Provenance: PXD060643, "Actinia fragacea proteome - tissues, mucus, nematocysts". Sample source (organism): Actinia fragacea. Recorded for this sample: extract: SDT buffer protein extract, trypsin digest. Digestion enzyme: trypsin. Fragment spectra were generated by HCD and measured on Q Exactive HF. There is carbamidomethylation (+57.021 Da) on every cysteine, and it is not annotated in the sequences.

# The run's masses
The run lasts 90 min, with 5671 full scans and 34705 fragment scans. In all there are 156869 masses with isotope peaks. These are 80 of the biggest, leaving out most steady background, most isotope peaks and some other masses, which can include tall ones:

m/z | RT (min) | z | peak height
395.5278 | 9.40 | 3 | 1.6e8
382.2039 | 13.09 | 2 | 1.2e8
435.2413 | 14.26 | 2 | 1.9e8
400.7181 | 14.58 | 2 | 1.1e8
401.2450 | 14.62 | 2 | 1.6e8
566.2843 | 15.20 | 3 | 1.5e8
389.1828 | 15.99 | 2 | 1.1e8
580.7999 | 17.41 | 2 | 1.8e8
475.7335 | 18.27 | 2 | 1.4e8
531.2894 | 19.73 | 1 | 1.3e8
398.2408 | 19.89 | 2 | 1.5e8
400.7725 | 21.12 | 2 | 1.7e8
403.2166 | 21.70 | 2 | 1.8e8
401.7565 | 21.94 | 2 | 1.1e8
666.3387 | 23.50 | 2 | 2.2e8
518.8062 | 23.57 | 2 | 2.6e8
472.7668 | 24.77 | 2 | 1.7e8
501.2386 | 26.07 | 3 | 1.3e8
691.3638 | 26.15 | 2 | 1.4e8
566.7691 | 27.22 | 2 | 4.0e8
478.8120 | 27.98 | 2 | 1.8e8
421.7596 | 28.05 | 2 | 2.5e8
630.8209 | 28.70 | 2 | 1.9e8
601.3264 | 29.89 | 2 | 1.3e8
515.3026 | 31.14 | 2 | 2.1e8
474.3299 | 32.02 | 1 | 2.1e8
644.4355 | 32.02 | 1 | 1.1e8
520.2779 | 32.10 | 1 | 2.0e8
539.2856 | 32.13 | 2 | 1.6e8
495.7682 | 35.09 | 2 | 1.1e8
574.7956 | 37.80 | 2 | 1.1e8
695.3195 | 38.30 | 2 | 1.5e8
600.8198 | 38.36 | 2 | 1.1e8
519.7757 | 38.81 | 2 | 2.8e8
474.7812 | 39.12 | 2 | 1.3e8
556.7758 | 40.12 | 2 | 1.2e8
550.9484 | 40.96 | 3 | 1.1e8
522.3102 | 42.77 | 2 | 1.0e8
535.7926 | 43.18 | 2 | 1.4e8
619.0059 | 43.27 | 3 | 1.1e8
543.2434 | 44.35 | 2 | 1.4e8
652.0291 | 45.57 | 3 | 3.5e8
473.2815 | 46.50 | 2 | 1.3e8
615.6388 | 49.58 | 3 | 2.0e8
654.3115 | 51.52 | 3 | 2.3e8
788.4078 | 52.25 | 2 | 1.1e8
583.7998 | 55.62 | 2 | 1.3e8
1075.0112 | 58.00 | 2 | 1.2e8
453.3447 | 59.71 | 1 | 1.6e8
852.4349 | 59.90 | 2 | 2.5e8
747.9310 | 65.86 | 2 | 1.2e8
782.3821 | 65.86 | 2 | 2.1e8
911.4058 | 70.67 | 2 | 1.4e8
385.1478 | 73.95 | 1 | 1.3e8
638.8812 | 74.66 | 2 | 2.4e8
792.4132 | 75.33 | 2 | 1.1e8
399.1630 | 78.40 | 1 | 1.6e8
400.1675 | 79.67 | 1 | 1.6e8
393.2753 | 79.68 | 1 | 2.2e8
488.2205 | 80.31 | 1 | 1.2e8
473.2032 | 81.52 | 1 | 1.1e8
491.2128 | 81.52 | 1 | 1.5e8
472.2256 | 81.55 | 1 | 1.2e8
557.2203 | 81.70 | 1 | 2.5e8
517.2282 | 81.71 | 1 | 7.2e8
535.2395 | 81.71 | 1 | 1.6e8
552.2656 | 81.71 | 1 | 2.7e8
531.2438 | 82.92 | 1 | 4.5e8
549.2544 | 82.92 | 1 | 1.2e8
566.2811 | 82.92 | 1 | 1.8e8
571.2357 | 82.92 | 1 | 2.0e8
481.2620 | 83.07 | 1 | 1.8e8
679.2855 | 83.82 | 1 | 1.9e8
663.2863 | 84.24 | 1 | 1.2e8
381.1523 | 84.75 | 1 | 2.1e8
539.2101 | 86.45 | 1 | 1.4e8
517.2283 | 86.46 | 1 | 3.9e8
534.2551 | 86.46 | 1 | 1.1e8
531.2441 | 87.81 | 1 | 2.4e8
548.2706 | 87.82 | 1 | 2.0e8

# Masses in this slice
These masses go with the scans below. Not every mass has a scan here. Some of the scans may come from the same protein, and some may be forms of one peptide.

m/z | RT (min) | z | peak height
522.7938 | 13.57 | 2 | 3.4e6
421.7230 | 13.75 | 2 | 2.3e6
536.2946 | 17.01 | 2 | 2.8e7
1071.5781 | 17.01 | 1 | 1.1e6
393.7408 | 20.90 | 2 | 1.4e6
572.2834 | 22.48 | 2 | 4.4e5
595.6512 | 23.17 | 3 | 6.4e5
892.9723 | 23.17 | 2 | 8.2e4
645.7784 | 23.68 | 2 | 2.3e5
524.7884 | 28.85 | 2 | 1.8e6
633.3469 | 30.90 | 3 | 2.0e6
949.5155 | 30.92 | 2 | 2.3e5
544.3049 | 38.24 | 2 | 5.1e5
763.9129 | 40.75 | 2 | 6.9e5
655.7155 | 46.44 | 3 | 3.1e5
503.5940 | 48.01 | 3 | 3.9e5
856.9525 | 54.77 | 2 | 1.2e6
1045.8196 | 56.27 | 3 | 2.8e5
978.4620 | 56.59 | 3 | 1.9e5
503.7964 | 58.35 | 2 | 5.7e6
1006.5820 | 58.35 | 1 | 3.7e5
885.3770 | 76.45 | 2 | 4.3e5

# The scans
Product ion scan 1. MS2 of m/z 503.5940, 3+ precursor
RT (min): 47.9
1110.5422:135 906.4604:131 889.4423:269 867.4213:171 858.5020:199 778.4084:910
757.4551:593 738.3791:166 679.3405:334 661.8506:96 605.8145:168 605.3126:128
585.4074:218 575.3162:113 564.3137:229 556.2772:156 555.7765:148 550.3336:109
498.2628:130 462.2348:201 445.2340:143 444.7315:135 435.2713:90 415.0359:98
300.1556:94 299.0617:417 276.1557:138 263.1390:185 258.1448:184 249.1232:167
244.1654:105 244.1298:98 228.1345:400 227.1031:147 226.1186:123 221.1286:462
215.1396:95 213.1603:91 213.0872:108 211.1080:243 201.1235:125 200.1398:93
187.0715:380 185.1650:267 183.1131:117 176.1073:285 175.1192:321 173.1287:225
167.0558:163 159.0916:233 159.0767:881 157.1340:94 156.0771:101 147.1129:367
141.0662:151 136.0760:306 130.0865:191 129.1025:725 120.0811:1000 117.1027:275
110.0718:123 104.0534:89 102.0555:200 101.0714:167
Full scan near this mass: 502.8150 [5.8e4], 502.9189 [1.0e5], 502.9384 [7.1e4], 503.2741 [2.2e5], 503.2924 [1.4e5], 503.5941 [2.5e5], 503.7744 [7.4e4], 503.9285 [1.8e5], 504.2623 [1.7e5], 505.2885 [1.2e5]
Best candidate: DALVDKEYLWEK
Assignment confidence: 0.99
Source protein: Metalloendopeptidase (LOC116305783, A0A6P8J1E2, Actinia tenebrosa)
Fragment ions: {"102.0555": "E immonium", "129.1025": "y1-H2O+", "130.0865": "y1-NH3+", "136.0760": "Y immonium", "147.1129": "y1+", "159.0767": "a2+", "159.0916": "W immonium", "187.0715": "b2+", "258.1448": "y2-H2O+", "276.1557": "y2+", "300.1556": "b3+", "462.2348": "y3+", "498.2628": "y7++", "555.7765": "y8++", "556.2772": "y8++ isotope", "575.3162": "y4+", "605.3126": "y9++", "605.8145": "y9++ isotope", "661.8506": "y10++", "738.3791": "y5+", "867.4213": "y6+", "1110.5422": "y8+"}

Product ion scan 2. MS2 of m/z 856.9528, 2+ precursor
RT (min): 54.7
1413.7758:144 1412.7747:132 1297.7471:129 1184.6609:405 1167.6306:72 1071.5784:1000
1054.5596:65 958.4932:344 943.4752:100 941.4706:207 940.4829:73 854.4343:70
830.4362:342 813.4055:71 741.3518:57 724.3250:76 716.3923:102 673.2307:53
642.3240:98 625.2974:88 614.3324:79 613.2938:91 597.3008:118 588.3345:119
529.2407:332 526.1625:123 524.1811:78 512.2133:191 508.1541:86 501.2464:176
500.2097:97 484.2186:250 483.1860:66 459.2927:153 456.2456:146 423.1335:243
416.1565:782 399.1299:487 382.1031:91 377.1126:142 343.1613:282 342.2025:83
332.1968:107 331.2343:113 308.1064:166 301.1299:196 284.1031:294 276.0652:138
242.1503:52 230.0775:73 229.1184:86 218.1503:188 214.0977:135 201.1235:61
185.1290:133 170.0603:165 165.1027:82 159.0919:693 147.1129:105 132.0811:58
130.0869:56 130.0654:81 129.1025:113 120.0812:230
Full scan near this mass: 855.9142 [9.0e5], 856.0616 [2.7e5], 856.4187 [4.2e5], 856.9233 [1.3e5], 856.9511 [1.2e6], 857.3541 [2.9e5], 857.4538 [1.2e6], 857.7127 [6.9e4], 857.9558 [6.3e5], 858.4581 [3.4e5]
Best candidate: WNDLILQNQEQLAK
Assignment confidence: 0.99
Source protein: Succinate-semialdehyde dehydrogenase (LOC116301406, A0A6P8IHX6, Actinia tenebrosa)
Fragment ions: {"129.1025": "y1-H2O+", "130.0869": "y1-NH3+", "147.1129": "y1+", "159.0919": "W immonium", "185.1290": "int. LA", "201.1235": "y2-NH3+", "218.1503": "y2+", "229.1184": "int. DL", "230.0775": "int. ND", "242.1503": "int. LQ", "284.1031": "b2-NH3+", "301.1299": "b2+", "331.2343": "y3+", "342.2025": "int. DLI", "343.1613": "int. NDL", "399.1299": "b3-NH3+", "416.1565": "b3+", "456.2456": "int. NDLI", "459.2927": "y4+", "500.2097": "int. QNQE", "501.2464": "a4+", "512.2133": "b4-NH3+", "529.2407": "b4+", "588.3345": "y5+", "614.3324": "a5+", "625.2974": "b5-NH3+", "642.3240": "b5+", "716.3923": "y6+", "813.4055": "y7-NH3+", "830.4362": "y7+", "940.4829": "y8-H2O+", "941.4706": "y8-NH3+", "958.4932": "y8+", "1054.5596": "y9-NH3+", "1071.5784": "y9+", "1167.6306": "y10-NH3+", "1184.6609": "y10+", "1297.7471": "y11+", "1412.7747": "y12+", "1413.7758": "y12+ isotope"}

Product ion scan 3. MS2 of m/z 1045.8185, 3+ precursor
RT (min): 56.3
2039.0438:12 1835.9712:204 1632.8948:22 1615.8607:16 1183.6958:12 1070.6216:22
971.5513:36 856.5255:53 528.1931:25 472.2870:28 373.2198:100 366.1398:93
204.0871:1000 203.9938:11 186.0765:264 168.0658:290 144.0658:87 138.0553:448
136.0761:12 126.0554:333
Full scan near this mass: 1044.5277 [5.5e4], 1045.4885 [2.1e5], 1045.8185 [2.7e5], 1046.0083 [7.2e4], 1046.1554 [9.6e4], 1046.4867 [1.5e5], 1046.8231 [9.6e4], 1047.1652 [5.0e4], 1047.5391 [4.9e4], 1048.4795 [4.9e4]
Best candidate: YN(HexNAc5Hex3)ATLVDGTLLVPTR with an M+1 precursor
Assignment confidence: 0.90
Source protein: peptidylprolyl isomerase (LOC116307798, A0A6P8J857, Actinia tenebrosa)
Fragment ions: {"136.0761": "Y immonium", "138.0553": "HexNAc fragment", "144.0658": "HexNAc fragment", "168.0658": "HexNAc-2H2O", "186.0765": "HexNAc-H2O", "204.0871": "HexNAc", "366.1398": "HexHexNAc", "373.2198": "y3+", "472.2870": "y4+", "528.1931": "Hex2HexNAc", "856.5255": "y8+", "971.5513": "y9+", "1070.6216": "y10+", "1183.6958": "y11+", "1632.8948": "Y0+", "1835.9712": "Y1+", "2039.0438": "Y2+"}

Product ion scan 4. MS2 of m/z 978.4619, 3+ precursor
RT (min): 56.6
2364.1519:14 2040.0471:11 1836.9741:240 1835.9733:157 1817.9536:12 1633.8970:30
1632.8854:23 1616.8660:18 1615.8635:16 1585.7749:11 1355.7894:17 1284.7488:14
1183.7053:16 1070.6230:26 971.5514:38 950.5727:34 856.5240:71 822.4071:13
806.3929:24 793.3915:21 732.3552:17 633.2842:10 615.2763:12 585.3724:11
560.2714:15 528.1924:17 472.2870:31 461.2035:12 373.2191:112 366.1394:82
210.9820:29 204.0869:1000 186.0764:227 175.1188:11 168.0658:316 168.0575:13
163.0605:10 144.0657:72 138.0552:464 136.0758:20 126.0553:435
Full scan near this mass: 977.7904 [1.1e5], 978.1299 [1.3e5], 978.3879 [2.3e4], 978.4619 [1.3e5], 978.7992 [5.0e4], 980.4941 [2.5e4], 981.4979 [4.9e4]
Best candidate: YN(HexNAc4Hex3)ATLVDGTLLVPTR with an M+2 precursor
Assignment confidence: 0.90
Source protein: peptidylprolyl isomerase (LOC116307798, A0A6P8J857, Actinia tenebrosa)
Fragment ions: {"136.0758": "Y immonium", "138.0552": "HexNAc fragment", "144.0657": "HexNAc fragment", "168.0658": "HexNAc-2H2O", "175.1188": "y1+", "186.0764": "HexNAc-H2O", "204.0869": "HexNAc", "366.1394": "HexHexNAc", "373.2191": "y3+", "472.2870": "y4+", "528.1924": "Hex2HexNAc", "585.3724": "y5+", "856.5240": "y8+", "971.5514": "y9+", "1070.6230": "y10+", "1183.7053": "y11+", "1284.7488": "y12+", "1355.7894": "y13+", "1632.8854": "Y0+", "1633.8970": "Y0+ isotope", "1835.9733": "Y1+", "1836.9741": "Y1+ isotope"}

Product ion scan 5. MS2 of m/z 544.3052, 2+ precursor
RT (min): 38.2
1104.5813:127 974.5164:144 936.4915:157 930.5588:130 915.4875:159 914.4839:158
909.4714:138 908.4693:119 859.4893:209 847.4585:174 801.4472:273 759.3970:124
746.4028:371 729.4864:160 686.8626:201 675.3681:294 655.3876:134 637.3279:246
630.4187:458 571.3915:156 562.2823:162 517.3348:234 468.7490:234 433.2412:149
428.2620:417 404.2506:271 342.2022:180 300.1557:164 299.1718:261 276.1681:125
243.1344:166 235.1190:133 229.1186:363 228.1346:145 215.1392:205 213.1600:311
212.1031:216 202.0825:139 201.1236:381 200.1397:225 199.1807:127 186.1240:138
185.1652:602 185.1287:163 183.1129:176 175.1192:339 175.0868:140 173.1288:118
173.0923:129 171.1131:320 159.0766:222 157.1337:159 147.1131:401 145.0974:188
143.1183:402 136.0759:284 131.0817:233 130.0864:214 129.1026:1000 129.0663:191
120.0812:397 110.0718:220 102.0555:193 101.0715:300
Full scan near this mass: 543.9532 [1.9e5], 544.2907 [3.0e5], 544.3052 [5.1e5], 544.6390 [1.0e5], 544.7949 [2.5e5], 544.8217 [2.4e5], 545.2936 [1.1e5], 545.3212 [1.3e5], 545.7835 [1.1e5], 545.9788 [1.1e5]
Best candidate: LDIALESAGAK
Assignment confidence: 0.99
Source protein: Intraflagellar transport protein 25 homolog (LOC116287945, A0A6P8H2A0, Actinia tenebrosa)
Fragment ions: {"102.0555": "E immonium", "129.1026": "y1-H2O+", "130.0864": "y1-NH3+", "147.1131": "y1+", "200.1397": "y2-H2O+", "201.1236": "a2+", "229.1186": "b2+", "342.2022": "b3+", "433.2412": "y5+", "562.2823": "y6+", "675.3681": "y7+", "746.4028": "y8+", "859.4893": "y9+", "974.5164": "y10+"}

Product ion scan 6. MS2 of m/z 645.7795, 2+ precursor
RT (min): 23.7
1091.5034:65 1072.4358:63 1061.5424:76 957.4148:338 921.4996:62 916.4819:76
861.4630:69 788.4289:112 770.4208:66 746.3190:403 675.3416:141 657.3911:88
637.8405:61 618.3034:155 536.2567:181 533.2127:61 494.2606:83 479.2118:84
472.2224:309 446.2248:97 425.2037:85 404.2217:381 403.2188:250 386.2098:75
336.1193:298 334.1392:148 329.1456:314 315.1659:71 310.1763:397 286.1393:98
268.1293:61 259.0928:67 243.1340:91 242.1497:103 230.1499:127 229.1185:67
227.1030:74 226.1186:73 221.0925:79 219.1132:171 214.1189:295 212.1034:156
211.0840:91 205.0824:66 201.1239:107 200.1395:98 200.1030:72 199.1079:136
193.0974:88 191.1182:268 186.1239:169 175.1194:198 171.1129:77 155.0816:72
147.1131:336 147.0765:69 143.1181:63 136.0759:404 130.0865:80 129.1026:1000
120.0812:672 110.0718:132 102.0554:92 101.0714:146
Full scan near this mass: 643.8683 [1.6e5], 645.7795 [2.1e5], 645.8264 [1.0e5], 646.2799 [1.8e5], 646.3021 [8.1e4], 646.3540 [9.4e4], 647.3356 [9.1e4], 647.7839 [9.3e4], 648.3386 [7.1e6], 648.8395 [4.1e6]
Best candidate: FADPNPEDEEK
Assignment confidence: 0.90
Source protein: Tubulin-folding cofactor B-like (LOC116292712, A0A6P8HHQ1, Actinia tenebrosa)
Fragment ions: {"102.0554": "E immonium", "120.0812": "F immonium", "129.1026": "y1-H2O+", "130.0865": "y1-NH3+", "147.1131": "y1+", "191.1182": "a2+", "219.1132": "b2+", "334.1392": "b3+", "479.2118": "y8++", "746.3190": "y6+", "957.4148": "y8+", "1072.4358": "y9+"}

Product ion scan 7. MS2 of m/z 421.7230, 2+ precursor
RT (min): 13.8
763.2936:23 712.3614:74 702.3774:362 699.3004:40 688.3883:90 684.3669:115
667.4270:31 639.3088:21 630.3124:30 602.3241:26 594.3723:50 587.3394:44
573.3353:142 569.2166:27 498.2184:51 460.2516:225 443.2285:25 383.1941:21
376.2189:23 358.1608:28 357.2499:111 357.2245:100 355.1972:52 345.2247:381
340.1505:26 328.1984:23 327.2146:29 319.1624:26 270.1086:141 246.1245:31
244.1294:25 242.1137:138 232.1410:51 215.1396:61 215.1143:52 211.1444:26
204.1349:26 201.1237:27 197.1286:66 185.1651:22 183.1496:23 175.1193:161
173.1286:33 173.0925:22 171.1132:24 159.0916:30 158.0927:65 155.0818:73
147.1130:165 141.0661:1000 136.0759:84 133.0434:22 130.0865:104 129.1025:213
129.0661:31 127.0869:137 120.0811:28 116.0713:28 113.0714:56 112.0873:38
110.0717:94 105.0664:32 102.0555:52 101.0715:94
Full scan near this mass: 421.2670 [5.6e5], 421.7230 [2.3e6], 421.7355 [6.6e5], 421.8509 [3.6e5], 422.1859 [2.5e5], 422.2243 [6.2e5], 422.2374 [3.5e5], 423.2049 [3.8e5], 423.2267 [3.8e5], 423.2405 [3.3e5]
Best candidate: PGDEVLGR
Assignment confidence: 0.95
Source protein: Coiled-coil domain-containing protein 57-like isoform X1 (LOC116293007, A0A6P8HUH4, Actinia tenebrosa)
Fragment ions: {"102.0555": "E immonium", "112.0873": "R-NH3 immonium", "127.0869": "a2+", "155.0818": "b2+", "158.0927": "y1-NH3+", "175.1193": "y1+", "215.1143": "y2-NH3+", "232.1410": "y2+", "242.1137": "a3+", "270.1086": "b3+", "327.2146": "y3-H2O+", "328.1984": "y3-NH3+", "345.2247": "y3+", "498.2184": "b5+", "573.3353": "y5+"}

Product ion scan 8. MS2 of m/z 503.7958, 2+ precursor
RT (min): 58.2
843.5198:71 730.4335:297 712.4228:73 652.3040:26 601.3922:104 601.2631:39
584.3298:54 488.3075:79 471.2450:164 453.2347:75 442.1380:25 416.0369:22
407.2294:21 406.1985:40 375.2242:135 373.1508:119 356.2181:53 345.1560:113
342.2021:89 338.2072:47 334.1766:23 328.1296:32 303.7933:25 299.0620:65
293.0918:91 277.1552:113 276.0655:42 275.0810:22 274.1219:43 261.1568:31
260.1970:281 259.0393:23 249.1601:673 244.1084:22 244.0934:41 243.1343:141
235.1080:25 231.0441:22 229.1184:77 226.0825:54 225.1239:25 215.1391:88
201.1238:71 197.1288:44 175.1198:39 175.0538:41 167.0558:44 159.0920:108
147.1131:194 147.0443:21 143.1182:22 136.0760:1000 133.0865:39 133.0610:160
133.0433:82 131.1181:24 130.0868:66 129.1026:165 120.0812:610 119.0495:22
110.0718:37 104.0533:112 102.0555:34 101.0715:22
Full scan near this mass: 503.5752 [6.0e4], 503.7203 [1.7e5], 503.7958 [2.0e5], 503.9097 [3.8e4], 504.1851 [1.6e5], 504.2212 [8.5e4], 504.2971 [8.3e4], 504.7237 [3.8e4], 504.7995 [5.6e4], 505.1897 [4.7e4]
Best candidate: YIELLDIK
Assignment confidence: 0.99
Source protein: peptidylprolyl isomerase (LOC116307798, A0A6P8J857, Actinia tenebrosa)
Fragment ions: {"102.0555": "E immonium", "129.1026": "y1-H2O+", "130.0868": "y1-NH3+", "136.0760": "Y immonium", "147.1131": "y1+", "201.1238": "int. LD-CO", "215.1391": "int. IE-CO", "225.1239": "int. IE-H2O", "229.1184": "int. LD", "243.1343": "int. IE", "249.1601": "a2+", "260.1970": "y2+", "277.1552": "b2+", "338.2072": "int. IEL-H2O", "342.2021": "int. LLD", "356.2181": "int. IEL", "375.2242": "y3+", "406.1985": "b3+", "471.2450": "int. ELLD", "488.3075": "y4+", "601.3922": "y5+", "712.4228": "y6-H2O+", "730.4335": "y6+", "843.5198": "y7+"}

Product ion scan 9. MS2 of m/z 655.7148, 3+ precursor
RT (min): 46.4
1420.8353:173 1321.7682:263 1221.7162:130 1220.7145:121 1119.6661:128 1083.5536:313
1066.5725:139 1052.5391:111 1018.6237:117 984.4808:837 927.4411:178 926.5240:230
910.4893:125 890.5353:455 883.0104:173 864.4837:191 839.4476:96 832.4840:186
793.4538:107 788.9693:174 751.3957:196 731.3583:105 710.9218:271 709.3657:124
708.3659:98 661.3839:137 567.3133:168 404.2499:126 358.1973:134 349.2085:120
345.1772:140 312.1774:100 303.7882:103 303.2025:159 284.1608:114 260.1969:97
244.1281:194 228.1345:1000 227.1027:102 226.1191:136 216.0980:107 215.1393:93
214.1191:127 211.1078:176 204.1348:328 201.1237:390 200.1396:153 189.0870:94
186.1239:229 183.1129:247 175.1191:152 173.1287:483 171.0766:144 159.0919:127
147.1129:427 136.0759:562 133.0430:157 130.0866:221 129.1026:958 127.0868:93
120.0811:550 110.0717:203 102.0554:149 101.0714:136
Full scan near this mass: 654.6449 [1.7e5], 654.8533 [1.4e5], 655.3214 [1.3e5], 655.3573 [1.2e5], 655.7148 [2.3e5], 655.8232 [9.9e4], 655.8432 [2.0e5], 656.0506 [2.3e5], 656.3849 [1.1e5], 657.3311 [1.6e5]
Best candidate: ISTSGVVTTTKPLIYTVGK
Assignment confidence: 0.99
Source protein: Protocadherin-like protein (LOC116305706, A0A6P8J133, Actinia tenebrosa)
Fragment ions: {"129.1026": "y1-H2O+", "130.0866": "y1-NH3+", "136.0759": "Y immonium", "147.1129": "y1+", "173.1287": "a2+", "183.1129": "b2-H2O+", "186.1239": "y2-H2O+", "201.1237": "b2+", "204.1348": "y2+", "226.1191": "int. SGV-H2O", "244.1281": "int. SGV", "284.1608": "y5++", "303.2025": "y3+", "345.1772": "int. TSGV", "404.2499": "y4+", "567.3133": "y5+", "661.3839": "y12++", "710.9218": "y13++", "788.9693": "y15++", "832.4840": "y16++", "883.0104": "y17++", "890.5353": "y8+", "926.5240": "y18++", "1018.6237": "y9+", "1119.6661": "y10+", "1220.7145": "y11+", "1221.7162": "y11+ isotope", "1321.7682": "y12+", "1420.8353": "y13+"}

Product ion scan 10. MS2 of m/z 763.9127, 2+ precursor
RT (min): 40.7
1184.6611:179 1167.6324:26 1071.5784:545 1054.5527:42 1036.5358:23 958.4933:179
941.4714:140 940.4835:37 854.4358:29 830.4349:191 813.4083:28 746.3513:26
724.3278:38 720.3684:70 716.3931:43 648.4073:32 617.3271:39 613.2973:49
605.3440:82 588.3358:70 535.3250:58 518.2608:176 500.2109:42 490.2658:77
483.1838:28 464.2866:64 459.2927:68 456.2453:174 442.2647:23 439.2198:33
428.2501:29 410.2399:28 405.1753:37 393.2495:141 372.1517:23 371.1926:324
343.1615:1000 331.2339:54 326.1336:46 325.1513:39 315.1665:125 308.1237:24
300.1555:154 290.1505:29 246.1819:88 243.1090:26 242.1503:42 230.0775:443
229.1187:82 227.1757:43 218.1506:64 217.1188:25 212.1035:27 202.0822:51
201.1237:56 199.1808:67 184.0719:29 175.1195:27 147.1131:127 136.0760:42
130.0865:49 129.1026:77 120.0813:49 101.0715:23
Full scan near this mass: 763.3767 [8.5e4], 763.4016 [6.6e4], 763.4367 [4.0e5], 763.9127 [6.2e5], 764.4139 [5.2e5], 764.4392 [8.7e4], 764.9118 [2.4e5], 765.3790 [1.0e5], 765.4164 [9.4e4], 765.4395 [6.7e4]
Against scan 2, the neutral mass is about 186.08 Da lighter. The peaks in common include that scan's y3+, y4+, y5+, y6+, y7+, y8+, y9+ and y10+. Shifted by that mass: that scan's b3+ to 230.0775 (b2+ here), b4+ to 343.1615 (b3+ here), b5+ to 456.2453 (b4+ here).
Best candidate: NDLILQNQEQLAK
Assignment confidence: 0.99
Source protein: Succinate-semialdehyde dehydrogenase (LOC116301406, A0A6P8IHX6, Actinia tenebrosa)
Fragment ions: {"101.0715": "Q immonium", "129.1026": "y1-H2O+", "130.0865": "y1-NH3+", "147.1131": "y1+", "199.1808": "int. LI-CO", "201.1237": "y2-NH3+", "202.0822": "a2+", "218.1506": "y2+", "227.1757": "int. LI", "229.1187": "int. DL", "230.0775": "b2+", "242.1503": "int. LQ", "243.1090": "int. QN", "315.1665": "a3+", "325.1513": "b3-H2O+", "326.1336": "b3-NH3+", "331.2339": "y3+", "343.1615": "b3+", "371.1926": "int. EQL", "372.1517": "int. NQE", "428.2501": "a4+", "439.2198": "b4-NH3+", "442.2647": "y4-NH3+", "456.2453": "b4+", "459.2927": "y4+", "500.2109": "int. QNQE", "588.3358": "y5+", "716.3931": "y6+", "813.4083": "y7-NH3+", "830.4349": "y7+", "940.4835": "y8-H2O+", "941.4714": "y8-NH3+", "958.4933": "y8+", "1054.5527": "y9-NH3+", "1071.5784": "y9+", "1167.6324": "y10-NH3+", "1184.6611": "y10+"}

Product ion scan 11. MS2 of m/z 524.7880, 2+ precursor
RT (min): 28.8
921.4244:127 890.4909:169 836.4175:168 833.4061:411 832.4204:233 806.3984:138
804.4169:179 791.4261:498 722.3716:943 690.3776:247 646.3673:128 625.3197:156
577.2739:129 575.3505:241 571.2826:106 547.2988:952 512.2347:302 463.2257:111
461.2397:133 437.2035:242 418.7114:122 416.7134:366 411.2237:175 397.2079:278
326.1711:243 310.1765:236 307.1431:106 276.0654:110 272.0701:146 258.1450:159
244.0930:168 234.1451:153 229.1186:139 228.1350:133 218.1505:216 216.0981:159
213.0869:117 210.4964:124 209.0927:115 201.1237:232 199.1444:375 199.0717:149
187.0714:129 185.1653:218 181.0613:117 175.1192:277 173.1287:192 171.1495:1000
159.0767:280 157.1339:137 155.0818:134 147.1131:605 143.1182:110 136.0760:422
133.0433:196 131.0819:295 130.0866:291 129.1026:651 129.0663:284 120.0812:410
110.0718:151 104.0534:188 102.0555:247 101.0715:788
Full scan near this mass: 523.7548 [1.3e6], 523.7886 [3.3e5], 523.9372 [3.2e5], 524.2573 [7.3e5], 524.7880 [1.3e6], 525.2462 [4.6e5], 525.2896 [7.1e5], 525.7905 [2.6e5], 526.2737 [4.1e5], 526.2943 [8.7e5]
Best candidate: VVQPLDYSK
Assignment confidence: 0.99
Source protein: Protocadherin-like protein (LOC116305706, A0A6P8J133, Actinia tenebrosa)
Fragment ions: {"101.0715": "Q immonium", "129.1026": "y1-H2O+", "130.0866": "y1-NH3+", "136.0760": "Y immonium", "147.1131": "y1+", "171.1495": "a2+", "199.1444": "b2+", "234.1451": "y2+", "310.1765": "b3-NH3+", "326.1711": "int. PLD", "397.2079": "y3+", "416.7134": "y7-H2O++", "512.2347": "y4+", "625.3197": "y5+", "722.3716": "y6+", "832.4204": "y7-H2O+", "833.4061": "y7-NH3+"}

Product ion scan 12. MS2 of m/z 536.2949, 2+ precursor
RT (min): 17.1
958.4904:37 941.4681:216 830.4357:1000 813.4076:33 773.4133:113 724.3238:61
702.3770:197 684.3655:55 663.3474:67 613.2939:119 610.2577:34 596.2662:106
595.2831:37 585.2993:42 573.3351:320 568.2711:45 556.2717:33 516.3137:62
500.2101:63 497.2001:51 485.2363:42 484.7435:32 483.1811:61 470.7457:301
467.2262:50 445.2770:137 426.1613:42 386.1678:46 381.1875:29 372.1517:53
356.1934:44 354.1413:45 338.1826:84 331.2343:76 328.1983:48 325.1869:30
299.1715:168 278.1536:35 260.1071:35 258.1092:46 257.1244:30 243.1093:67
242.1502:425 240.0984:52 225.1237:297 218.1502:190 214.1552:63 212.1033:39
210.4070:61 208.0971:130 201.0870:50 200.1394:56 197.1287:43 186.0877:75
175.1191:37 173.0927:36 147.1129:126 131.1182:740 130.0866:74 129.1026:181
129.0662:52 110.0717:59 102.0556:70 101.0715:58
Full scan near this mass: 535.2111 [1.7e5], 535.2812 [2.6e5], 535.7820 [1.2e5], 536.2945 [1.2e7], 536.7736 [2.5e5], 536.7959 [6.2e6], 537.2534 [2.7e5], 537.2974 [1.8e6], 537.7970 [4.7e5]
Relative to scan 10, the neutral mass is about 455.24 Da lighter. Shared peaks include that scan's y1+, y2+, y3+, y7+ and y8+.
Best candidate: LQNQEQLAK
Assignment confidence: 0.99
Source protein: Succinate-semialdehyde dehydrogenase (LOC116301406, A0A6P8IHX6, Actinia tenebrosa)
Fragment ions: {"101.0715": "Q immonium", "102.0556": "E immonium", "129.1026": "y1-H2O+", "130.0866": "y1-NH3+", "147.1129": "y1+", "200.1394": "y2-H2O+", "214.1552": "a2+", "218.1502": "y2+", "225.1237": "b2-NH3+", "240.0984": "int. QE-H2O", "242.1502": "b2+", "243.1093": "int. QN", "258.1092": "int. QE", "328.1983": "a3+", "331.2343": "y3+", "338.1826": "b3-H2O+", "354.1413": "int. NQE-H2O", "356.1934": "b3+", "372.1517": "int. NQE", "386.1678": "int. QEQ", "467.2262": "b4-NH3+", "470.7457": "y8-H2O++", "500.2101": "int. QNQE", "585.2993": "a5+", "595.2831": "b5-H2O+", "596.2662": "b5-NH3+", "613.2939": "b5+", "724.3238": "b6-NH3+", "813.4076": "y7-NH3+", "830.4357": "y7+", "941.4681": "y8-NH3+", "958.4904": "y8+"}

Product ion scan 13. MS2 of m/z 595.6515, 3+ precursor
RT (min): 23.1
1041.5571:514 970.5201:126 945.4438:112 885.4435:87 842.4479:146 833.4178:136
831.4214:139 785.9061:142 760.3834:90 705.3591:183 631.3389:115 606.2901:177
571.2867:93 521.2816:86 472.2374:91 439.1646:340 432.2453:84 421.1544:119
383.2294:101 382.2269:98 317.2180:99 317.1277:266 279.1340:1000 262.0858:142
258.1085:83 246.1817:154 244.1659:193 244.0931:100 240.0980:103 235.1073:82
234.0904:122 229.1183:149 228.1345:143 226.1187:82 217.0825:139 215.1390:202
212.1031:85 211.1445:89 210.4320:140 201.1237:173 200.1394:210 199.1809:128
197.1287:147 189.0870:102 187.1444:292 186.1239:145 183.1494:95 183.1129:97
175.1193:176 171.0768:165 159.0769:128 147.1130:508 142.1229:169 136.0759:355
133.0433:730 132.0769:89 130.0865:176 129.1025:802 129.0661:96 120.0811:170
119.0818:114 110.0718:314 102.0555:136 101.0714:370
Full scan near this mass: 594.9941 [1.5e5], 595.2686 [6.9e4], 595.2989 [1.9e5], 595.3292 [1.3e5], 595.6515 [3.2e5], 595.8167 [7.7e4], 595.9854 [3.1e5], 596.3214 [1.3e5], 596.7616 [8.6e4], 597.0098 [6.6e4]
Best candidate: LTSEQGKPLAEAQGEVK
Assignment confidence: 0.99
Source protein: Succinate-semialdehyde dehydrogenase (LOC116301406, A0A6P8IHX6, Actinia tenebrosa)
Fragment ions: {"101.0714": "Q immonium", "102.0555": "E immonium", "129.1025": "y1-H2O+", "130.0865": "y1-NH3+", "147.1130": "y1+", "187.1444": "a2+", "197.1287": "b2-H2O+", "215.1390": "b2+", "246.1817": "y2+", "432.2453": "y4+", "521.2816": "y10++", "631.3389": "y6+", "760.3834": "y7+", "785.9061": "y15++", "831.4214": "y8+", "1041.5571": "y10+"}

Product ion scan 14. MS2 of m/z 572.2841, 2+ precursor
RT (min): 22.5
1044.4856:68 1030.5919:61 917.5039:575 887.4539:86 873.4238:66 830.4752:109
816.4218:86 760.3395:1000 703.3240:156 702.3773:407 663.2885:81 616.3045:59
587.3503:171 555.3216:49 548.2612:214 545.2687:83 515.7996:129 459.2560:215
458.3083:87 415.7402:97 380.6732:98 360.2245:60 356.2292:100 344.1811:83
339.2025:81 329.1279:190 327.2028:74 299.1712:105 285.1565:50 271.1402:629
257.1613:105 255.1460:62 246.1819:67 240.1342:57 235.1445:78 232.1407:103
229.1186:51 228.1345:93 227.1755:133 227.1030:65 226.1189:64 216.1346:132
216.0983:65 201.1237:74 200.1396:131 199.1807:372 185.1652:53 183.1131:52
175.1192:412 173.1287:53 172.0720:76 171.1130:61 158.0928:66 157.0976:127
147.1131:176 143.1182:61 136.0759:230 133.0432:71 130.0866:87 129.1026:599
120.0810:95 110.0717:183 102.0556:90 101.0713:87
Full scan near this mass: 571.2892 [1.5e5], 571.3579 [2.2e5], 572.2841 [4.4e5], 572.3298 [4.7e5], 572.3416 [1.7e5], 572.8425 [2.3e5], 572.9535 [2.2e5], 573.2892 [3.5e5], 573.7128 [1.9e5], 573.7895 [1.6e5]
Best candidate: VGNLPDNCVR
Assignment confidence: 0.99
Source protein: RNA-binding protein lark-like isoform X1 (LOC116299349, A0A6P8I5L5, Actinia tenebrosa)
Fragment ions: {"129.1026": "a2+", "133.0432": "C(cam) immonium", "157.0976": "b2+", "158.0928": "y1-NH3+", "175.1192": "y1+", "257.1613": "y2-NH3+", "271.1402": "b3+", "285.1565": "int. GNL", "380.6732": "y6++", "548.2612": "y4+", "663.2885": "y5+", "760.3395": "y6+", "873.4238": "y7+", "1044.4856": "y9+"}

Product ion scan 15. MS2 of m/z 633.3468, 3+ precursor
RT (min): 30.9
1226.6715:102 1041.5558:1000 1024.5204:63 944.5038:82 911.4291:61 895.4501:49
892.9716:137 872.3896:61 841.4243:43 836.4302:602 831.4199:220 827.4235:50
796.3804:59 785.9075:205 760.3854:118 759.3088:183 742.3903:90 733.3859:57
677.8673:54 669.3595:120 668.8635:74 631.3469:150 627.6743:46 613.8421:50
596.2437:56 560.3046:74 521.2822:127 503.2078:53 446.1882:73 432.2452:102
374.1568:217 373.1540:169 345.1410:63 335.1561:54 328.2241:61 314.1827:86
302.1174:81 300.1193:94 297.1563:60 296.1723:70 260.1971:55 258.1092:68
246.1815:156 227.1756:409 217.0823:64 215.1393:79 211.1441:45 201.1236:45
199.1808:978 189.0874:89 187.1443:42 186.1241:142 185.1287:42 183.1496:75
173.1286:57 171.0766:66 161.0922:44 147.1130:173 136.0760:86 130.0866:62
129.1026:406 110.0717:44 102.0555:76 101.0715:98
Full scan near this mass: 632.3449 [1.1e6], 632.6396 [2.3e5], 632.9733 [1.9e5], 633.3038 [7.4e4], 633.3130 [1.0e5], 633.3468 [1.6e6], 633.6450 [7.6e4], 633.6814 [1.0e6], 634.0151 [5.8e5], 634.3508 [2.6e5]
Compared with scan 13, this peptide measures about 113.09 Da heavier. The peaks in common include scan 13's y2+, y4+, y6+, y7+, y8+, y10+, y10++ and y15++. Shifted by that mass: scan 13's b2+ to 328.2241 (b3+ here).
Best candidate: LLTSEQGKPLAEAQGEVK
Assignment confidence: 0.99
Source protein: Succinate-semialdehyde dehydrogenase (LOC116301406, A0A6P8IHX6, Actinia tenebrosa)
Fragment ions: {"101.0715": "Q immonium", "102.0555": "E immonium", "129.1026": "y1-H2O+", "130.0866": "y1-NH3+", "147.1130": "y1+", "161.0922": "int. TS-CO", "171.0766": "int. TS-H2O", "183.1496": "int. PL-CO", "185.1287": "int. LA", "186.1241": "int. GK", "187.1443": "int. LT-CO", "189.0874": "int. TS", "199.1808": "a2+", "211.1441": "int. PL", "215.1393": "int. LT", "217.0823": "int. SE", "227.1756": "b2+", "246.1815": "y2+", "258.1092": "int. EQ", "314.1827": "int. QGK", "328.2241": "b3+", "345.1410": "int. SEQ", "432.2452": "y4+", "446.1882": "int. TSEQ", "521.2822": "y10++", "560.3046": "y5+", "613.8421": "y12++", "627.6743": "precursor-NH3+++", "631.3469": "y6+", "668.8635": "y13-H2O++", "669.3595": "y13-NH3++", "677.8673": "y13++", "733.3859": "y14-H2O++", "742.3903": "y14++", "760.3854": "y7+", "785.9075": "y15++", "827.4235": "y16-H2O++", "831.4199": "y8+", "836.4302": "y16++", "892.9716": "y17++", "944.5038": "y9+", "1041.5558": "y10+", "1226.6715": "y12+"}

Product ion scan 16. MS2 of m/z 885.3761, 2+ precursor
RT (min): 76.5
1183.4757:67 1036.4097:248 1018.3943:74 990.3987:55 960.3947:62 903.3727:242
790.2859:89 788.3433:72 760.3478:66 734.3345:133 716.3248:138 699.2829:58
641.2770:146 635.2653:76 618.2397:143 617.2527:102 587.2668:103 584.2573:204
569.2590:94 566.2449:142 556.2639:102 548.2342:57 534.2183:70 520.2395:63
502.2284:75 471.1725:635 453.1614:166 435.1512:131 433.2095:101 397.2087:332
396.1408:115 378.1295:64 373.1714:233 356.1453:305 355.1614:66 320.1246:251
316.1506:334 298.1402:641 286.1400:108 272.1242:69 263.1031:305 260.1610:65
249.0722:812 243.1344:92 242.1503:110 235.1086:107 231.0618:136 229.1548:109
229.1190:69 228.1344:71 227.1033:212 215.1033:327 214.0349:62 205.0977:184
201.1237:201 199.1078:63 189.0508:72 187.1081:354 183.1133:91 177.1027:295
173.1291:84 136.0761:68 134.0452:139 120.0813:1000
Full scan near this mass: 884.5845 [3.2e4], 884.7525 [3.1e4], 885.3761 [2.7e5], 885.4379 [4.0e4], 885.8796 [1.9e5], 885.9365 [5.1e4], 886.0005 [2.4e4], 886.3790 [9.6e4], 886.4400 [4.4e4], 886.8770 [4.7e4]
Best candidate: DVTVGDFPEEDLGFDD
Assignment confidence: 0.99
Source protein: Tubulin-folding cofactor B-like (LOC116292712, A0A6P8HHQ1, Actinia tenebrosa)
Fragment ions: {"120.0813": "F immonium", "134.0452": "y1+", "173.1291": "int. VT-CO", "177.1027": "int. GF-CO", "183.1133": "int. VT-H2O", "187.1081": "a2+", "199.1078": "int. PE-CO", "201.1237": "int. VT", "205.0977": "int. GF", "215.1033": "b2+", "227.1033": "int. PE", "229.1190": "int. DL", "231.0618": "y2-H2O+", "235.1086": "int. DF-CO", "249.0722": "y2+", "263.1031": "int. DF", "272.1242": "int. VGD", "286.1400": "int. DLG", "298.1402": "b3-H2O+", "316.1506": "b3+", "320.1246": "int. GDF", "356.1453": "int. PEE", "373.1714": "int. TVGD", "378.1295": "y3-H2O+", "396.1408": "y3+", "397.2087": "b4-H2O+", "433.2095": "int. DLGF", "435.1512": "y4-H2O+", "453.1614": "y4+", "471.1725": "int. PEED", "548.2342": "y5-H2O+", "566.2449": "y5+", "569.2590": "b6-H2O+", "584.2573": "int. PEEDL", "587.2668": "b6+", "641.2770": "int. PEEDLG", "716.3248": "b7-H2O+", "734.3345": "b7+", "1018.3943": "y9-H2O+", "1036.4097": "y9+", "1183.4757": "y10+"}

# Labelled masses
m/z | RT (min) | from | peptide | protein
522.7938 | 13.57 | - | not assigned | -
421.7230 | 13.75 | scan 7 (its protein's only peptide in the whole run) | PGDEVLGR | Coiled-coil domain-containing protein 57-like isoform X1 (A0A6P8HUH4) (rests on one peptide)
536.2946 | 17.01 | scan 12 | LQNQEQLAK | Succinate-semialdehyde dehydrogenase (A0A6P8IHX6)
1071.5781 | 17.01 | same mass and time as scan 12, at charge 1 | LQNQEQLAK | Succinate-semialdehyde dehydrogenase (A0A6P8IHX6)
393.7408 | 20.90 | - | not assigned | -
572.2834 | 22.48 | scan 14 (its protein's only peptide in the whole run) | VGNLPDNCVR | RNA-binding protein lark-like isoform X1 (A0A6P8I5L5) (rests on one peptide)
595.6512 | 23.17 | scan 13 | LTSEQGKPLAEAQGEVK | Succinate-semialdehyde dehydrogenase (A0A6P8IHX6)
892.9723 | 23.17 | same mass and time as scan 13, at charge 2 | LTSEQGKPLAEAQGEVK | Succinate-semialdehyde dehydrogenase (A0A6P8IHX6)
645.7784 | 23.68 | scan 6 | FADPNPEDEEK | Tubulin-folding cofactor B-like (A0A6P8HHQ1)
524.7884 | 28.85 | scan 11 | VVQPLDYSK | Protocadherin-like protein (A0A6P8J133)
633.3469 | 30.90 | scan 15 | LLTSEQGKPLAEAQGEVK | Succinate-semialdehyde dehydrogenase (A0A6P8IHX6)
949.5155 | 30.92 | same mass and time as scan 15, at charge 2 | LLTSEQGKPLAEAQGEVK | Succinate-semialdehyde dehydrogenase (A0A6P8IHX6)
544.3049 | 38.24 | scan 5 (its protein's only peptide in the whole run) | LDIALESAGAK | Intraflagellar transport protein 25 homolog (A0A6P8H2A0) (rests on one peptide)
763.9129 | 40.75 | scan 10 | NDLILQNQEQLAK | Succinate-semialdehyde dehydrogenase (A0A6P8IHX6)
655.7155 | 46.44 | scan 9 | ISTSGVVTTTKPLIYTVGK | Protocadherin-like protein (A0A6P8J133)
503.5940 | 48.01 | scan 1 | DALVDKEYLWEK | Metalloendopeptidase (A0A6P8J1E2)
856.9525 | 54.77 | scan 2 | WNDLILQNQEQLAK | Succinate-semialdehyde dehydrogenase (A0A6P8IHX6)
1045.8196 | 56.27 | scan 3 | YN(HexNAc5Hex3)ATLVDGTLLVPTR with an M+1 precursor | peptidylprolyl isomerase (A0A6P8J857)
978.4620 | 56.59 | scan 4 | YN(HexNAc4Hex3)ATLVDGTLLVPTR with an M+2 precursor | peptidylprolyl isomerase (A0A6P8J857)
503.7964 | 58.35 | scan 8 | YIELLDIK | peptidylprolyl isomerase (A0A6P8J857)
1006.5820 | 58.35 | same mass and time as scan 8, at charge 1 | YIELLDIK | peptidylprolyl isomerase (A0A6P8J857)
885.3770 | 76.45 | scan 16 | DVTVGDFPEEDLGFDD | Tubulin-folding cofactor B-like (A0A6P8HHQ1)

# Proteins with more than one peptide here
- Scans 2, 10, 12, 13 and 15: 5 peptides of Succinate-semialdehyde dehydrogenase (LOC116301406, A0A6P8IHX6, Actinia tenebrosa). These scans cover residues 87-118 of its 497 residues.
- Scans 3, 4 and 8: 2 peptides of peptidylprolyl isomerase (LOC116307798, A0A6P8J857, Actinia tenebrosa). These scans cover residues 61-75 and 131-138 of its 213 residues.
- Scans 6 and 16: 2 peptides of Tubulin-folding cofactor B-like (LOC116292712, A0A6P8HHQ1, Actinia tenebrosa). These scans cover residues 133-143 and 227-242 of its 245 residues.
- Scans 9 and 11: 2 peptides of Protocadherin-like protein (LOC116305706, A0A6P8J133, Actinia tenebrosa). These scans cover residues 74-92 and 295-303 of its 4473 residues.